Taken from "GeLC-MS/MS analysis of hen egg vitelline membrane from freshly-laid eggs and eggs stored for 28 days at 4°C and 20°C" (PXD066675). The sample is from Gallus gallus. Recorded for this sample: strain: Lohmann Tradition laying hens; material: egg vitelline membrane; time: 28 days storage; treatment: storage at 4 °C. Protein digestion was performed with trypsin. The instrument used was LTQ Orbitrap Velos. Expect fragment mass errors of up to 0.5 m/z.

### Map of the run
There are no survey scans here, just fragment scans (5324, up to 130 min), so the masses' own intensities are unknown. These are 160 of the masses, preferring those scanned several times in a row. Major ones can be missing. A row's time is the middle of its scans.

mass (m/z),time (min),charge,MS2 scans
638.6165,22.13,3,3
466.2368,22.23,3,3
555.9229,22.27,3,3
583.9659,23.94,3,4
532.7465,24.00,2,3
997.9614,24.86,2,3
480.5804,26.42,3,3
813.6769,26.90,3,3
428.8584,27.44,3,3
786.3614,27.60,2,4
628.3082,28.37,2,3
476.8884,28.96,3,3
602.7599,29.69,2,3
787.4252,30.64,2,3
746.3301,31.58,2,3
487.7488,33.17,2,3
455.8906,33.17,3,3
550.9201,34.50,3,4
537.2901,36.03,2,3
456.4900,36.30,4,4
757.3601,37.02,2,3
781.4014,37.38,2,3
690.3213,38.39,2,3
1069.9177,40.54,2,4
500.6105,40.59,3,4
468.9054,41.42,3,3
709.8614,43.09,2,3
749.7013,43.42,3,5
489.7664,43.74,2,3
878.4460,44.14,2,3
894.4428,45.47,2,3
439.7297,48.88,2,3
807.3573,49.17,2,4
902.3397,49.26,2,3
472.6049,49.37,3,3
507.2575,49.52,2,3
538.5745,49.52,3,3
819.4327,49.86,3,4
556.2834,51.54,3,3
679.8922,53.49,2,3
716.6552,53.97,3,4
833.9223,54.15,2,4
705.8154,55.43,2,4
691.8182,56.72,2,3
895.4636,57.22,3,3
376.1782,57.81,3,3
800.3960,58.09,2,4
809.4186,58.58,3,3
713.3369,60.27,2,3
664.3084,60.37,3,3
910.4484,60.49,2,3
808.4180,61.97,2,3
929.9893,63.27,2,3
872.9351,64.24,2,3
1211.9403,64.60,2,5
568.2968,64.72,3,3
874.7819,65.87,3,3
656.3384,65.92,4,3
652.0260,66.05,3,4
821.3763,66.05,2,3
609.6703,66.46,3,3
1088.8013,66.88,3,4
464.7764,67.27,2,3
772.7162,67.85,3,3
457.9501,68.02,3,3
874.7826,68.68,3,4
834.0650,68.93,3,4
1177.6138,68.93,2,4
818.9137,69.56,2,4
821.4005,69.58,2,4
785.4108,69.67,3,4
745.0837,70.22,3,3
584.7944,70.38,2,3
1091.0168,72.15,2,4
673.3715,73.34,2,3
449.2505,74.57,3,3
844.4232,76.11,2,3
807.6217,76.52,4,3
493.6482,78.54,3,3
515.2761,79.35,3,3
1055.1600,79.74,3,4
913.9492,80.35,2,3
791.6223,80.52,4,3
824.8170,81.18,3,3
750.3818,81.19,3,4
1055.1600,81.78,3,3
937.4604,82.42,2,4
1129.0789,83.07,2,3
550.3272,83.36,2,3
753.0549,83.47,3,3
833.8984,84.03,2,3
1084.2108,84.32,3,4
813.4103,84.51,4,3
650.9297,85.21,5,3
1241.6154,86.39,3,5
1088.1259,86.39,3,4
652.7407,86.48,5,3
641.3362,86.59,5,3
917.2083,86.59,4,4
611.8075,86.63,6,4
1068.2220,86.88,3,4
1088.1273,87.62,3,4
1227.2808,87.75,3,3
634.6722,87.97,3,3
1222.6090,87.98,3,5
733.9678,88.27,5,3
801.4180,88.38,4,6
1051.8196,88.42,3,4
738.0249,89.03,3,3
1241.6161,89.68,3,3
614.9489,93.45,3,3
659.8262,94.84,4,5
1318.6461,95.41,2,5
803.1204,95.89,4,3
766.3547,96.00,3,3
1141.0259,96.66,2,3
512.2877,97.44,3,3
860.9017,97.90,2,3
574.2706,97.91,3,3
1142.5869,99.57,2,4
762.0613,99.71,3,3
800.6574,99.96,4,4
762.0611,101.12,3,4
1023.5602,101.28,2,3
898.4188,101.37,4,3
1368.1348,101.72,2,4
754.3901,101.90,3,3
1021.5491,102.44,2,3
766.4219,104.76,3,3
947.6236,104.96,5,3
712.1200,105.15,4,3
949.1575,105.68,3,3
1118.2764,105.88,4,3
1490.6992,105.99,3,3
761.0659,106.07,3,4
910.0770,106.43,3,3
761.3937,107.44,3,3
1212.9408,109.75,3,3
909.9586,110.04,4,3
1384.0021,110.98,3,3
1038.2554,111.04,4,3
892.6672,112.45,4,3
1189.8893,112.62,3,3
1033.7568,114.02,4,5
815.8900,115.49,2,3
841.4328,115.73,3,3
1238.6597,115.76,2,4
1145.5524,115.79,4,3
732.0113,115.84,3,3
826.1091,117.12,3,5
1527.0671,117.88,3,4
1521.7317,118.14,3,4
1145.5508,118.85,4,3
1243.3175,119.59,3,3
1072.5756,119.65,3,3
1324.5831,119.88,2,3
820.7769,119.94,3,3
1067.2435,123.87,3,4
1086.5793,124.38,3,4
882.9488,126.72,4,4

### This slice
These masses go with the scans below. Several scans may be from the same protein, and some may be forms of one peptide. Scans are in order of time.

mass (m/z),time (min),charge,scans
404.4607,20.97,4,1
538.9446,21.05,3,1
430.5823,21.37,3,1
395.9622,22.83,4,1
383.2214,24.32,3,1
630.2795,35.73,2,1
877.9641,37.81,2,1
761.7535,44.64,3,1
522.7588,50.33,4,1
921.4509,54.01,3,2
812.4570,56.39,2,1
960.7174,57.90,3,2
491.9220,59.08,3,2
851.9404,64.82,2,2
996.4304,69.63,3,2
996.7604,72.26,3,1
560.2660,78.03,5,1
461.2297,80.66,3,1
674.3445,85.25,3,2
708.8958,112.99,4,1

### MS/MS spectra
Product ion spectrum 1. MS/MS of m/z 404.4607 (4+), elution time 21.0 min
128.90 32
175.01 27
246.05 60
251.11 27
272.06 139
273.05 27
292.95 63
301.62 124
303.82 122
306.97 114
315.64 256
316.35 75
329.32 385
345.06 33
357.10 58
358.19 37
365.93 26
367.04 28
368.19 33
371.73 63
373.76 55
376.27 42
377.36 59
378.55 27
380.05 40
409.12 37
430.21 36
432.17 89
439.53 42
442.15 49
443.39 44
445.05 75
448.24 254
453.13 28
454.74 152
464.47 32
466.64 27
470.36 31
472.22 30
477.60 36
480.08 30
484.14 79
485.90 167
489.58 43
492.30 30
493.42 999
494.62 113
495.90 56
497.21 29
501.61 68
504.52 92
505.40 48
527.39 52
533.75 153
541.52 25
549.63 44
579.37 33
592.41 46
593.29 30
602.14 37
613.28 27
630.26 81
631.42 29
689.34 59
Shortlist:
1. C[Carbamidomethyl]LRAEPAKSGLC[Carbamidomethyl]PR, probability 99%
From: WAP four-disulfide core domain 2 (WFDC2, A0A8V0YTD7)
What each peak is:
ion	m/z
y9^2+	493.42
y9^3+	329.32
b5^2+	315.64
y13^3+	485.90
b8-H2O^2+	454.74
y2	272.06
y5^2+	301.62
y3	432.17
b5	630.26
a2	246.05
y6	689.34
b3	430.21
b5 13C	631.42
b5-NH3	613.28
y1	175.01

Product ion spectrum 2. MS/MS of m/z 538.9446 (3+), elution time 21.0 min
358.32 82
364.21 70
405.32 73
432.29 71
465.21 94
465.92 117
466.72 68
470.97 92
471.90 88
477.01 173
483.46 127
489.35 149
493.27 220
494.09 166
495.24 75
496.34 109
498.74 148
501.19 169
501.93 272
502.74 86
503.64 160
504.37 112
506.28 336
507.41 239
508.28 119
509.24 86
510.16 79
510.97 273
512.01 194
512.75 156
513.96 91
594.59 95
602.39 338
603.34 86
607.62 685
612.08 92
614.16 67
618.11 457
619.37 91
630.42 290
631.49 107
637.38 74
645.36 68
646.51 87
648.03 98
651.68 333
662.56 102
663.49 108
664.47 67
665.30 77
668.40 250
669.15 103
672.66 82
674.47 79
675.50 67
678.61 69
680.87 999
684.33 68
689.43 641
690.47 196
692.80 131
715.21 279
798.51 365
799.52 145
The same neutral mass as scan 1, at another charge and at about the same time. The peaks in common include that scan's b5, y3, y6 and y9^2+.
Shortlist:
1. C[Carbamidomethyl]LRAEPAKSGLC[Carbamidomethyl]PR, probability 99%
From: WAP four-disulfide core domain 2 (WFDC2, A0A8V0YTD7)
What each peak is:
ion	m/z
y6	689.43
b7	798.51
y5	602.39
b5	630.42
y9^2+	493.27
y6 13C	690.47
b7 13C	799.52
b5 13C	631.49
y5 13C	603.34
b12^2+	672.66
y3	432.29
b6^2+	364.21

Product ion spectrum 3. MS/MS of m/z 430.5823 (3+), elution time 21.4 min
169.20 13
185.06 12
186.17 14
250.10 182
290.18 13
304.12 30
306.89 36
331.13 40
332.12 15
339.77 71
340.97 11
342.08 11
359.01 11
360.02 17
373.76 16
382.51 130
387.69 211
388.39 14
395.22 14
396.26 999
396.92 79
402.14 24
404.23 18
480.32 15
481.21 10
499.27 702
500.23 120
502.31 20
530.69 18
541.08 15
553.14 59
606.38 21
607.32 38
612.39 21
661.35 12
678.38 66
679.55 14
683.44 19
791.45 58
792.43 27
Shortlist:
1. GQRPPAALPAPSK, probability 99%
From: WAP four-disulfide core domain 2 (WFDC2, A0A8V0YTD7)
What each peak is:
ion	m/z
b8^2+	396.26
y5	499.27
b8-NH3^2+ or b8-H2O^2+	387.69
y5^2+	250.10
y5 13C	500.23
b7^2+	339.77
b7	678.38
y11^2+	553.14
b8	791.45
b6	607.32
y6^2+	306.89
b6^2+	304.12
b8 13C	792.43
y4	402.14
y6	612.39
y7	683.44
b7 13C	679.55

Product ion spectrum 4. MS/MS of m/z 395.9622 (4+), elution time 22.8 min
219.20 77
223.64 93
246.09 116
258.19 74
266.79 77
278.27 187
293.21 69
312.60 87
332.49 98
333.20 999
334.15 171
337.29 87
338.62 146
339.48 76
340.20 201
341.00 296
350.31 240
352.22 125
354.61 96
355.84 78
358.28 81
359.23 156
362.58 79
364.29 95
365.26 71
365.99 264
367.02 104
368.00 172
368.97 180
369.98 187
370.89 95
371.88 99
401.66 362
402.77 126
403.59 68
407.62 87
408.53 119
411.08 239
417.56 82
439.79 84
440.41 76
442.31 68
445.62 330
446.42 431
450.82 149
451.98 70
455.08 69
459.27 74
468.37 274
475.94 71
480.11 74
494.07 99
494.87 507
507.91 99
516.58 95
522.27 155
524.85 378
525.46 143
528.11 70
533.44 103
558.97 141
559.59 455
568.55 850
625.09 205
Shortlist:
1. HFKDNHVGLSLSAR, probability 98%
From: Orosomucoid 1 (ovoglycoprotein) (ORM1, A0A8V1AH71)
What each peak is:
ion	m/z
y3	333.20
b10^2+	568.55
y4	446.42
b9^2+	524.85
y8^2+	401.66
b8^2+	468.37
y7^2+ or y10^3+	352.22
y2	246.09
y5	533.44
b7^2+	439.79
b4	528.11

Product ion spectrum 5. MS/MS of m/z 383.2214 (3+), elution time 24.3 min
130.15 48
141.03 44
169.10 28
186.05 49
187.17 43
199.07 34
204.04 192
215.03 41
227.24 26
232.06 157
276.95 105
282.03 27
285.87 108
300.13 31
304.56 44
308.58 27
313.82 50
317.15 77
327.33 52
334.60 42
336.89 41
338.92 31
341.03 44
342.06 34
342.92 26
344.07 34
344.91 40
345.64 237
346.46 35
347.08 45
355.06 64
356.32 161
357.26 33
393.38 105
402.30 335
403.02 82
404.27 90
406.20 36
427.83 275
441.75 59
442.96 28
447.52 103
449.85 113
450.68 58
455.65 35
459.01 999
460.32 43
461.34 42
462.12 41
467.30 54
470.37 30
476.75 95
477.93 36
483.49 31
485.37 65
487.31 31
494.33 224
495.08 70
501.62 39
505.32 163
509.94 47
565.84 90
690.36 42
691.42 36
Shortlist:
1. C[Carbamidomethyl]AIIK[Carbamidomethyl]TSLGK, probability 75%
From: HEP21 secreted LY6/PLAUR domain containing, MHCB region (HEP21, E6N1V2), if the peptide is right
What each peak is:
ion	m/z
y8^2+	459.01
y7^2+	402.30
y6^2+	345.64
y9^2+	494.33
y2 or a2	204.04
y5	505.32
b2	232.06
y8-H2O^2+	449.85
y7-H2O^2+	393.38
y4	404.27
y6	690.36

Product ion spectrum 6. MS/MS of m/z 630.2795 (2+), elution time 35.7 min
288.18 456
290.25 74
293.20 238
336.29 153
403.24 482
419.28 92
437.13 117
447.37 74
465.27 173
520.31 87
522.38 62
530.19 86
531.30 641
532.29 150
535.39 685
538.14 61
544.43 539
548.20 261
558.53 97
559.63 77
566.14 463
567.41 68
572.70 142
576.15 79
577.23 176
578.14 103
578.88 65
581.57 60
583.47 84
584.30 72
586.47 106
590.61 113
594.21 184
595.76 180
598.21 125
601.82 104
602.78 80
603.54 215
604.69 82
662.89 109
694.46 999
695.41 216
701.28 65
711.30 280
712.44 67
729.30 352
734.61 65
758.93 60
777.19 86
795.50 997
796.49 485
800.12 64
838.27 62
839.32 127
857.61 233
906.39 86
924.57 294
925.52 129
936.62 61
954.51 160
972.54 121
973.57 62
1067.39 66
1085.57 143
Shortlist:
1. GDYETYQDIR, probability 99%
From: VWFD domain-containing protein (MUC5ACL, A0A8V0ZNE4)
What each peak is:
ion	m/z
y5	694.46
y6	795.50
y4	531.30
y8^2+	544.43
y6 13C	796.49
y3	403.24
b5	566.14
y2	288.18
b6	729.30
y7	924.57
b6-H2O	711.30
b5-H2O	548.20
b7	857.61
y5 13C	695.41
b4	465.27
b8-H2O	954.51
b3	336.29
y4 13C	532.29
b9	1085.57
y7 13C	925.52
b7-H2O	839.32
b8	972.54
a4	437.13
y9^2+	601.82
b4-H2O	447.37
b6-H2O 13C	712.44
b9-H2O	1067.39
a6	701.28
b8 13C	973.57

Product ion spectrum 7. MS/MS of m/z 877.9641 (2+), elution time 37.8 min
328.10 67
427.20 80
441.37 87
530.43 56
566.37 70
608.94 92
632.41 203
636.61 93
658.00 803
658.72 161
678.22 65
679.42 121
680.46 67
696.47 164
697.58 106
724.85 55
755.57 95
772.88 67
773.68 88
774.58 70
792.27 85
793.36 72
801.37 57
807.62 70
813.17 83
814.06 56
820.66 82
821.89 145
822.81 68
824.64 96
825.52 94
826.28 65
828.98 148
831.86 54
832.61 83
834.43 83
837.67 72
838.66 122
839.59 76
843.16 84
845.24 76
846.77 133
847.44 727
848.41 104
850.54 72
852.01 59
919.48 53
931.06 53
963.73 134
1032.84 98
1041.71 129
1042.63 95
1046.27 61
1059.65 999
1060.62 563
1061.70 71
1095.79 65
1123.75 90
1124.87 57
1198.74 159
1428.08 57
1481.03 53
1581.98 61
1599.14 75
Shortlist:
1. LPTEVRPGLC[Carbamidomethyl]PATSTR, probability 99%
From: WAP four-disulfide core domain 2 (WFDC2, A0A8V0YTD7)
What each peak is:
ion	m/z
y10	1059.65
y12^2+	658.00
y10 13C	1060.62
y6	632.41
b6	696.47
y11-NH3	1198.74
b9	963.73
y10-H2O	1041.71
b6-NH3	679.42
b10	1123.75
b4	441.37
b8-H2O	832.61
b8	850.54
b6-NH3 13C	680.46
a10	1095.79
b10 13C	1124.87
y10^2+	530.43

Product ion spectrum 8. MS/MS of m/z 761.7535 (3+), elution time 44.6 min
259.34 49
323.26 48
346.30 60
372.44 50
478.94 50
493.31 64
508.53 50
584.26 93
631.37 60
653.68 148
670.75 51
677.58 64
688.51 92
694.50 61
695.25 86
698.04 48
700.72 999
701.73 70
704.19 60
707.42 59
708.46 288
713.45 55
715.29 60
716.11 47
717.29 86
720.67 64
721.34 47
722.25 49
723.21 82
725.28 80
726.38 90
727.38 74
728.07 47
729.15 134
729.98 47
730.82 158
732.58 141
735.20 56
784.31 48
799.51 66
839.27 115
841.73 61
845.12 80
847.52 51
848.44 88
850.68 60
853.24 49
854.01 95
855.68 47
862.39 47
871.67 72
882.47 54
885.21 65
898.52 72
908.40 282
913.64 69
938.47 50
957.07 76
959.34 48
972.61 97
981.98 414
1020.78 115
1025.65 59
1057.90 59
Shortlist:
1. ALHFDSIAGLGGSTQTKVQKPK, probability 99%
From: Ovalbumin-related protein X (SERPINB14C) (OVALX, A0A8V0YAS0)
What each peak is:
ion	m/z
y20^3+	700.72
y19^2+	981.98
y18^2+	908.40
b20^2+	1020.78
y19-H2O^2+	972.61
b5	584.26
y17^2+	850.68
b10	1025.65
b7	784.31

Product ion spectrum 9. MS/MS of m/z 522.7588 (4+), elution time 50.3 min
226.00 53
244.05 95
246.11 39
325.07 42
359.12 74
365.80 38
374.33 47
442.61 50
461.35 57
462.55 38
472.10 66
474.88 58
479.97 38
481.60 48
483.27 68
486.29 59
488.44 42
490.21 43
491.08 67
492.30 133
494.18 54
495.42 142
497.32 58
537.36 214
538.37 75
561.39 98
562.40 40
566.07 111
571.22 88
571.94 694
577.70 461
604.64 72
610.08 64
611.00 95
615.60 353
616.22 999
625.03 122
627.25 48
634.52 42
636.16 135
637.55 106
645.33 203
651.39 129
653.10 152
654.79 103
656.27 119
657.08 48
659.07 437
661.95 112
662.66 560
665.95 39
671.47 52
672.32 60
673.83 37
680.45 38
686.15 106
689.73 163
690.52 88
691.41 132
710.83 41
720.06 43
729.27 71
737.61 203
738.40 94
Shortlist:
1. NEDQKGELHIC[Carbamidomethyl]LNYQVK, probability 98%
From: VWFD domain-containing protein (MUC5ACL, A0A8V0ZNE4)
What each peak is:
ion	m/z
b11^2+	662.66
y14^3+	577.70
y16^3+	659.07
y4	537.36
y12^2+	737.61
y12^3+	492.30
y5	651.39
b2	244.05
y4 13C	538.37
b3	359.12
b6	672.32
y3	374.33
y2	246.11

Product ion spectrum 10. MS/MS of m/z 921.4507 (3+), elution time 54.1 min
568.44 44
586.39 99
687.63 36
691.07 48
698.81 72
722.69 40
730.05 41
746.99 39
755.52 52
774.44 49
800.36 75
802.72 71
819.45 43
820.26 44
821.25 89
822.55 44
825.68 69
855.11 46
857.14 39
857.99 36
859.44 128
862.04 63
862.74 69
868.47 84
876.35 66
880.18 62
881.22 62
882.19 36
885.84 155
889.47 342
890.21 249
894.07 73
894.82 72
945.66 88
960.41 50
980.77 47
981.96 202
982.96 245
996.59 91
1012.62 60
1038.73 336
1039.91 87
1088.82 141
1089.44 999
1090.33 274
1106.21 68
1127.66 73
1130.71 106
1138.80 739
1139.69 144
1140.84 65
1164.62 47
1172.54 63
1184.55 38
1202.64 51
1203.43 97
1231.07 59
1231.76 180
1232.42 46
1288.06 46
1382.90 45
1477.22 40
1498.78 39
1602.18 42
Shortlist:
1. TSLGKVTLYYQQGC[Carbamidomethyl]TSALNC[Carbamidomethyl]GRER, probability 90%
From: HEP21 secreted LY6/PLAUR domain containing, MHCB region (HEP21, E6N1V2)
What each peak is:
ion	m/z
y18^2+	1089.44
y19^2+	1138.80
y17^2+	1038.73
y16^2+	981.96
b16-H2O^2+ or b16-NH3^2+	885.84
b6	586.39
y21^3+	821.25
b9-H2O	945.66
y21^2+	1231.07
y20^2+	1202.64
y12^2+	691.07
b12	1382.90
b6-H2O	568.44

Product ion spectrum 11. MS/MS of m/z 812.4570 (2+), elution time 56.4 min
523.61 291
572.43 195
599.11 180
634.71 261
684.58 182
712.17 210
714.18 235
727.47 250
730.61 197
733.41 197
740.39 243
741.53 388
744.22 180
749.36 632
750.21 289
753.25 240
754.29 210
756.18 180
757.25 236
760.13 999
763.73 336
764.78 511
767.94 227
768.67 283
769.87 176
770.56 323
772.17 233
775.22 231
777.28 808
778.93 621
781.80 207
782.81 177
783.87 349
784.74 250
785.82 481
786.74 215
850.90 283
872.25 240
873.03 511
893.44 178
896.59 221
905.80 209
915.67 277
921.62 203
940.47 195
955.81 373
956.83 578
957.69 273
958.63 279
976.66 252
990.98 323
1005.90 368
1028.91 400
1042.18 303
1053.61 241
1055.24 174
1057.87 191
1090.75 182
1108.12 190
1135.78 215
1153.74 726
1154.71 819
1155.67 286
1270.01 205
Shortlist:
1. VSAVNPTPQGTQALLK, probability 90%
From: Glypican 4 (GPC4, A0A8V0Z7Y7)
What each peak is:
ion	m/z
y11	1153.74
y9	955.81
y7	730.61
y5	572.43

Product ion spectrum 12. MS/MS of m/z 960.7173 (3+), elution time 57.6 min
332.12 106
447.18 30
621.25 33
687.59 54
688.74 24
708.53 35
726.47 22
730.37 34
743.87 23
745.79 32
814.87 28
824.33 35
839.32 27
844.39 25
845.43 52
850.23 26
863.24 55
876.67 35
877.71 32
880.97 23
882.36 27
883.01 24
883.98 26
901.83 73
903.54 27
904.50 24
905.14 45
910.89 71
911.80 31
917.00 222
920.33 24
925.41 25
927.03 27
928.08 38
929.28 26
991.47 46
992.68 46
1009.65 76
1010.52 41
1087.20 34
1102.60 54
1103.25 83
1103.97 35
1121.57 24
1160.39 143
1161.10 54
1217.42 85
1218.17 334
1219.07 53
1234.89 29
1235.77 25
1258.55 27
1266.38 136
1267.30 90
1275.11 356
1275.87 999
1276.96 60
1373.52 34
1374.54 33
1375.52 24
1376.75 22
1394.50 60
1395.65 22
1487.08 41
Shortlist:
1. LTSRYSC[Carbamidomethyl]C[Carbamidomethyl]ETDLC[Carbamidomethyl]NEKWDDDPTD, probability 99%
From: HEP21 secreted LY6/PLAUR domain containing, MHCB region (HEP21, E6N1V2)
What each peak is:
ion	m/z
b20^2+	1275.11
b18^2+	1160.39
b20-H2O^2+ or b20-NH3^2+	1266.38
y3	332.12
b19^2+ or y10-NH3	1217.42
y9-NH3	1103.25
b16^2+	1009.65
y11	1394.50
y7	863.24
y8	991.47
b6	708.53
b11	1373.52
b11 13C	1374.54
b5	621.25
y4	447.18
b10	1258.55
y15^2+	927.03
b12^2+	743.87
b14^2+	880.97
y11 13C	1395.65

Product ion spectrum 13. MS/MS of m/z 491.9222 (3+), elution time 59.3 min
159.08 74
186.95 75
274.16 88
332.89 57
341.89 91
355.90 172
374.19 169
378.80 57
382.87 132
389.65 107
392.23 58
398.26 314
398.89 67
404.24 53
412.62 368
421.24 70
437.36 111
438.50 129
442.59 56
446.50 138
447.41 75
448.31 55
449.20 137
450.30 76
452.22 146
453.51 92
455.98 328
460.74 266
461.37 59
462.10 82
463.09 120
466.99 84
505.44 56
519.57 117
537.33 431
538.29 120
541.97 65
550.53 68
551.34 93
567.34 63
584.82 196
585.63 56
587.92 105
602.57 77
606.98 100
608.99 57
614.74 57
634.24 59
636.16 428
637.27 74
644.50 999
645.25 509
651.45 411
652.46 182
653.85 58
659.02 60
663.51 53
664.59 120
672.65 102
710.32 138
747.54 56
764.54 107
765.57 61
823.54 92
Against scan 9, this peptide measures about 614.26 Da lighter. The peaks in common include that scan's y3, y4 and y5. Shifted by that mass, divided by the ion's charge: that scan's b11^2+ to 355.90 (b6^2+ here).
Shortlist:
1. GELHIC[Carbamidomethyl]LNYQVK, probability 99%
From: VWFD domain-containing protein (MUC5ACL, A0A8V0ZNE4)
What each peak is:
ion	m/z
y10^2+	644.50
y4	537.33
y5	651.45
b7^2+	412.62
y5 13C	652.46
b6^2+	355.90
y3	374.19
b6	710.32
y6^2+	382.87
b11^2+	664.59
y7^2+	463.09
y4 13C	538.29
y8^2+	519.57
b4	437.36
y6	764.54
y9^2+	587.92
b7	823.54
b2	186.95
a2	159.08
y6 13C	765.57
b10^2+	614.74

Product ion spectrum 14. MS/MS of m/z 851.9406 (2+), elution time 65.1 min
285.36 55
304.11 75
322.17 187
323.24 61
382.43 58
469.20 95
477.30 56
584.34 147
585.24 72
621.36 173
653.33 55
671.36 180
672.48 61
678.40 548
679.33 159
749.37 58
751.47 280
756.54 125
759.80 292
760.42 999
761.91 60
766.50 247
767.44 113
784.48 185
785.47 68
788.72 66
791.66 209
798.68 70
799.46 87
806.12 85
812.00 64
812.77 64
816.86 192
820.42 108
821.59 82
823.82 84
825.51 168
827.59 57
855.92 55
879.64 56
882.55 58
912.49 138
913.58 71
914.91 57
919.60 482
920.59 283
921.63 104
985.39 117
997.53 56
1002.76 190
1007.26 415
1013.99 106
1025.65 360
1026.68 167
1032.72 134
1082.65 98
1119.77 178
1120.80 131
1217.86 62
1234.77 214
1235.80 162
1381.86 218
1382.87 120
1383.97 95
Compared with scan 8, the neutral mass is about 580.37 Da lighter. Shared peaks include scan 8's b5, b7 and b10.
Shortlist:
1. ALHFDSIAGLGGSTQTK, probability 99%
From: Ovalbumin-related protein X (SERPINB14C) (OVALX, A0A8V0YAS0)
What each peak is:
ion	m/z
y7	678.40
y10	919.60
b10	1025.65
y10 13C	920.59
b7-H2O	766.50
y14	1381.86
y13	1234.77
b3	322.17
b7	784.48
b6	671.36
y12	1119.77
y6	621.36
b10 13C	1026.68
y13 13C	1235.80
y7 13C	679.33
b5	584.34
b9	912.49
y11	1032.72
y12 13C	1120.80
a7	756.54
y14 13C	1382.87
b7-H2O 13C	767.44
b11	1082.65
b4	469.20
b3-H2O	304.11
b5 13C	585.24
b9 13C	913.58
b7 13C	785.47
b6 13C	672.48
a8	827.59
a10	997.53
y4	477.30
b6-H2O	653.33

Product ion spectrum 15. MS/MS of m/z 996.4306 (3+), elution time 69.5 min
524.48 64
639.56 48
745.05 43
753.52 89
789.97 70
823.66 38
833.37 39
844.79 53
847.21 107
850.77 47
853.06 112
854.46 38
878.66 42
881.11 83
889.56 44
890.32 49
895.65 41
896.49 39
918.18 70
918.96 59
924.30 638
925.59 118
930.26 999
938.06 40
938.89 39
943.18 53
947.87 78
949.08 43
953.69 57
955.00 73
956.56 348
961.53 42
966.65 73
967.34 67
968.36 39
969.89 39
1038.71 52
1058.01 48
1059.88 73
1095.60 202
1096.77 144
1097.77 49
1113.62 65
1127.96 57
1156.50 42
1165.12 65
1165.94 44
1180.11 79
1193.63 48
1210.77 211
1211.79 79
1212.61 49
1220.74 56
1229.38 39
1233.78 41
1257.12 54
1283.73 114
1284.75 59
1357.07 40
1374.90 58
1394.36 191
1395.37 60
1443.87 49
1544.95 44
Shortlist:
1. LSPSFQGHVC[Carbamidomethyl]GLC[Carbamidomethyl]GNYDGNGNNDFTTR, probability 99%
From: VWFD domain-containing protein (MUC5ACL, A0A8V0ZNE4)
What each peak is:
ion	m/z
y8	924.30
y11	1210.77
y10	1095.60
y25^2+	1394.36
y10 13C	1096.77
a9	925.59
b12	1283.73
y15^2+	853.06
y6	753.52
y11 13C	1211.79
b10	1113.62
y4	524.48
b12 13C	1284.75
b9	953.69
y9	1038.71
b13	1443.87
y5	639.56
b16^2+	889.56
b8	854.46

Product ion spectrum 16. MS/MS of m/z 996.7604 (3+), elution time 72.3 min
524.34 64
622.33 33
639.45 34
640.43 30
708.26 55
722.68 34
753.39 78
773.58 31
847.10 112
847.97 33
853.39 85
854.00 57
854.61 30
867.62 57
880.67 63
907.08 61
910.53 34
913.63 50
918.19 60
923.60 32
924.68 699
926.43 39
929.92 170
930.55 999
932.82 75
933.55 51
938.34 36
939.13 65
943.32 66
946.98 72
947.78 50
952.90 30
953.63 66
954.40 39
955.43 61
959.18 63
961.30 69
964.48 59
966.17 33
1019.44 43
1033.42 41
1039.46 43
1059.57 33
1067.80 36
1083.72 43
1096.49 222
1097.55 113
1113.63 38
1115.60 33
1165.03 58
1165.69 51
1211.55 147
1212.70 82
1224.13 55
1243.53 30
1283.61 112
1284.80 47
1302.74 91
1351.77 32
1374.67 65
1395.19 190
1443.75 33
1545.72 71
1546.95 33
Relative to scan 15, the neutral mass is about 0.99 Da heavier. The peaks in common include scan 15's b9, b10, b12, b13, y4, y5, y6 and y15^2+.
Shortlist:
1. LSPSFQGHVC[Carbamidomethyl]GLC[Carbamidomethyl]GNYDGN[Deamidated]GNNDFTTR, probability 95%
From: VWFD domain-containing protein (MUC5ACL, A0A8V0ZNE4)
What each peak is:
ion	m/z
y25^3+	930.55
y8 or y25-NH3^3+	924.68
y10	1096.49
y11	1211.55
y10 13C	1097.55
b12	1283.61
y23^2+	1302.74
y15^2+	853.39
y11 13C	1212.70
y6	753.39
b17^2+	946.98
y14	1545.72
b9	953.63
y12	1374.67
y4	524.34
y21^2+	1165.03
b12 13C	1284.80
y9	1039.46
b10	1113.63
y5	639.45
y5-NH3	622.33
b13	1443.75
y14^2+	773.58

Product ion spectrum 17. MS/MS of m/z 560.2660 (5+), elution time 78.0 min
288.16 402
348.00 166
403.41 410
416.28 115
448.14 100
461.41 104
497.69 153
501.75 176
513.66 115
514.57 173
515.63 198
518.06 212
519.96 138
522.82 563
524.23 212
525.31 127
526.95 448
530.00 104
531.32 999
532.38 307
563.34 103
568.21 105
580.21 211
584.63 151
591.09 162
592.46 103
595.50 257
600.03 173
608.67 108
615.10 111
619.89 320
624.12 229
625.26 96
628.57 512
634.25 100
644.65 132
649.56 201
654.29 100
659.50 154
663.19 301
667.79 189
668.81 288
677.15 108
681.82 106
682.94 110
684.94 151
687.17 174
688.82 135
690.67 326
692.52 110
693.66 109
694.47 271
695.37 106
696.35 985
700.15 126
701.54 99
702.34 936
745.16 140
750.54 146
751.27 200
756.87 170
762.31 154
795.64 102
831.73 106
Against scan 6, the neutral mass is about 1537.75 Da heavier. Shared peaks include scan 6's y2, y3, y4 and y6.
Shortlist:
1. WYDVHFPTLHNKGDYETYQDIR, probability 99%
From: VWFD domain-containing protein (MUC5ACL, A0A8V0ZNE4)
What each peak is:
ion	m/z
y4	531.32
b17^3+	702.34
y3	403.41
y2	288.16
y4 13C	532.38
y5 or y11^2+	694.47
y6	795.64

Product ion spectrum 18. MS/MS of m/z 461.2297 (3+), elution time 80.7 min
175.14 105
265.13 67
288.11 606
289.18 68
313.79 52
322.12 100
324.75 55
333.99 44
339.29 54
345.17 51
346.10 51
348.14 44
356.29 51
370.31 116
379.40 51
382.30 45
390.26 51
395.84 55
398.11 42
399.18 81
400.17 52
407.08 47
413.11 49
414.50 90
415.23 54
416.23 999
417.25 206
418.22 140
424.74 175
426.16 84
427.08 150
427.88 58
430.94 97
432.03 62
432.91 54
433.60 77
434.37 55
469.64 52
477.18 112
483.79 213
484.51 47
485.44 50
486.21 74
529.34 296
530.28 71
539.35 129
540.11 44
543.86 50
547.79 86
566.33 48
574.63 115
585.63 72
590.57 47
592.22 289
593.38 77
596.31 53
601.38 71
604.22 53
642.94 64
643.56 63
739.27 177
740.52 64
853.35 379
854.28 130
Shortlist:
1. SPYEDFNIQIR, probability 99%
From: VWFD domain-containing protein (MUC5ACL, A0A8V0ZNE4)
What each peak is:
ion	m/z
y3	416.23
y2	288.11
b7	853.35
y4	529.34
b5	592.22
b8^2+	483.79
y3 13C	417.25
b6	739.27
b7^2+	427.08
b7 13C	854.28
b6^2+	370.31
b4	477.18
y1	175.14
y5^2+	322.12
b9^2+	547.79
y3-NH3	399.18
b5 13C	593.38
y4 13C	530.28
y6^2+	395.84
b3	348.14

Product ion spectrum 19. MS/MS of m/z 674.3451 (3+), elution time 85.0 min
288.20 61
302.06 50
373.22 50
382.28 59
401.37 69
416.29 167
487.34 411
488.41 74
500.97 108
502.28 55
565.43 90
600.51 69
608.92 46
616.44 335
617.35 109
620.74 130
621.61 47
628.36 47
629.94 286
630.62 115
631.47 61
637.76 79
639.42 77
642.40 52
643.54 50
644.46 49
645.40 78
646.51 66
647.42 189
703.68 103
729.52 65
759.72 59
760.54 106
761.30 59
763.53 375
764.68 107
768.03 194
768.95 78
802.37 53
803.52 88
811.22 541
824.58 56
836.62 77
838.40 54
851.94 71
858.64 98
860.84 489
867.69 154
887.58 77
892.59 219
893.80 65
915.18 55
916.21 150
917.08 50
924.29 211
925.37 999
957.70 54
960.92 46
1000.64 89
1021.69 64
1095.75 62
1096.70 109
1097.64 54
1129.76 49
Shortlist:
1. TAEVTKEQLEEFEAQLR, probability 99%
From: Orosomucoid 1 (ovoglycoprotein) (ORM1, A0A8V1AH71)
What each peak is:
ion	m/z
y15^2+	925.37
y13^2+	811.22
y14^2+	860.84
y4	487.34
y6	763.53
y5	616.44
b11^2+	629.94
y7	892.59
b16^2+	924.29
b13^2+	768.03
y3	416.29
b15^2+	867.69
y15-H2O^2+	916.21
y5 13C	617.35
b9^2+	500.97
y6 13C	764.68
y12^2+	760.54
b12^2+	703.68
b15-H2O^2+	858.64
b10^2+	565.43
b9	1000.64
b14^2+	803.52
b8	887.58
y4 13C	488.41
b4	401.37
y8	1021.69
y2	288.20
y6^2+	382.28
b10	1129.76

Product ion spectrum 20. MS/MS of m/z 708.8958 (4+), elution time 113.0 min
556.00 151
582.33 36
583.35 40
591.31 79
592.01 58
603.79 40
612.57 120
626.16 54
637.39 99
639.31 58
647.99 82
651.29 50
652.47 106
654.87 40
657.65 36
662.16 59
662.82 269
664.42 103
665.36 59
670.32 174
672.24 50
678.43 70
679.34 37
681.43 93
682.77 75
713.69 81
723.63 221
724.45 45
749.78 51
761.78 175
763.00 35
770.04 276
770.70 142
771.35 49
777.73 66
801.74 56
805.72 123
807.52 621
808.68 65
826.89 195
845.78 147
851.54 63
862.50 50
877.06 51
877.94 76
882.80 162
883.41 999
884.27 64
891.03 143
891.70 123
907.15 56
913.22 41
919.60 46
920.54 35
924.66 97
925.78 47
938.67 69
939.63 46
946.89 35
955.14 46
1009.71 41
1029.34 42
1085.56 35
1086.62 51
Shortlist:
1. SVNIHLLFKELLSDITASKANYSLR, probability 99%
From: Ovalbumin-related protein X (SERPINB14C) (OVALX, A0A8V0YAS0)
What each peak is:
ion	m/z
y21^3+	807.52
y14^2+	770.04
y6	723.63
y15^2+	826.89
y20^3+ or y14-NH3^2+	761.78
y12^2+	670.32
y10^2+	556.00
y16^2+	891.03
b14^2+	805.72
y11^2+	612.57
y5	652.47
b6	664.42
y17^3+	637.39
b8	924.66
b11^2+	647.99
y13^2+	713.69
y8	938.67
y7	851.54
b6 13C	665.36
b8 13C	925.78
y8 13C	939.63
y6 13C	724.45
y9	1009.71

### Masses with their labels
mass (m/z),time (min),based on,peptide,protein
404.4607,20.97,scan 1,C[Carbamidomethyl]LRAEPAKSGLC[Carbamidomethyl]PR,WFDC2
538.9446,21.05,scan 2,C[Carbamidomethyl]LRAEPAKSGLC[Carbamidomethyl]PR,WFDC2
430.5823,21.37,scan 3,GQRPPAALPAPSK,WFDC2
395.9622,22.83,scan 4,HFKDNHVGLSLSAR,ORM1
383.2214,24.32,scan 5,C[Carbamidomethyl]AIIK[Carbamidomethyl]TSLGK (uncertain),"HEP21, if the peptide is right"
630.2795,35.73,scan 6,GDYETYQDIR,MUC5ACL
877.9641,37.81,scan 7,LPTEVRPGLC[Carbamidomethyl]PATSTR,WFDC2
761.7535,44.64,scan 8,ALHFDSIAGLGGSTQTKVQKPK,OVALX
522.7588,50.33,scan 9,NEDQKGELHIC[Carbamidomethyl]LNYQVK,MUC5ACL
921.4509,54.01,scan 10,TSLGKVTLYYQQGC[Carbamidomethyl]TSALNC[Carbamidomethyl]GRER,HEP21
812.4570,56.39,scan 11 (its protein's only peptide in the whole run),VSAVNPTPQGTQALLK,GPC4 (rests on one peptide)
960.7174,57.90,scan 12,LTSRYSC[Carbamidomethyl]C[Carbamidomethyl]ETDLC[Carbamidomethyl]NEKWDDDPTD,HEP21
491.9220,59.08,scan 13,GELHIC[Carbamidomethyl]LNYQVK,MUC5ACL
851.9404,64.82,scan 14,ALHFDSIAGLGGSTQTK,OVALX
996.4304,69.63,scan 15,LSPSFQGHVC[Carbamidomethyl]GLC[Carbamidomethyl]GNYDGNGNNDFTTR,MUC5ACL
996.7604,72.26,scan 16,LSPSFQGHVC[Carbamidomethyl]GLC[Carbamidomethyl]GNYDGN[Deamidated]GNNDFTTR,MUC5ACL
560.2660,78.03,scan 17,WYDVHFPTLHNKGDYETYQDIR,MUC5ACL
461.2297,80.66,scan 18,SPYEDFNIQIR,MUC5ACL
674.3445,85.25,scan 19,TAEVTKEQLEEFEAQLR,ORM1
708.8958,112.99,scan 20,SVNIHLLFKELLSDITASKANYSLR,OVALX

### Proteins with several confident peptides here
- Scans 1, 2, 3 and 7: 3 peptides of WAP four-disulfide core domain 2 (WFDC2, A0A8V0YTD7). These scans cover residues 46-58, 134-147 and 230-245 of its 282 residues.
- Scans 4 and 19: 2 peptides of Orosomucoid 1 (ovoglycoprotein) (ORM1, A0A8V1AH71). These scans cover residues 135-165 of its 265 residues.
- Scans 6, 9, 13, 15, 16, 17 and 18: 6 peptides of VWFD domain-containing protein (MUC5ACL, A0A8V0ZNE4). These scans cover residues 115-125, 1027-1053, 1537-1558 and 1602-1618 of its 2139 residues.
- Scans 8, 14 and 20: 3 peptides of Ovalbumin-related protein X (SERPINB14C) (OVALX, A0A8V0YAS0). These scans cover residues 111-132 and 136-160 of its 447 residues.
- Scans 10 and 12: 2 peptides of HEP21 secreted LY6/PLAUR domain containing, MHCB region (HEP21, E6N1V2). These scans cover residues 54-77 and 85-107 of its 107 residues. Scan 5 may belong here too.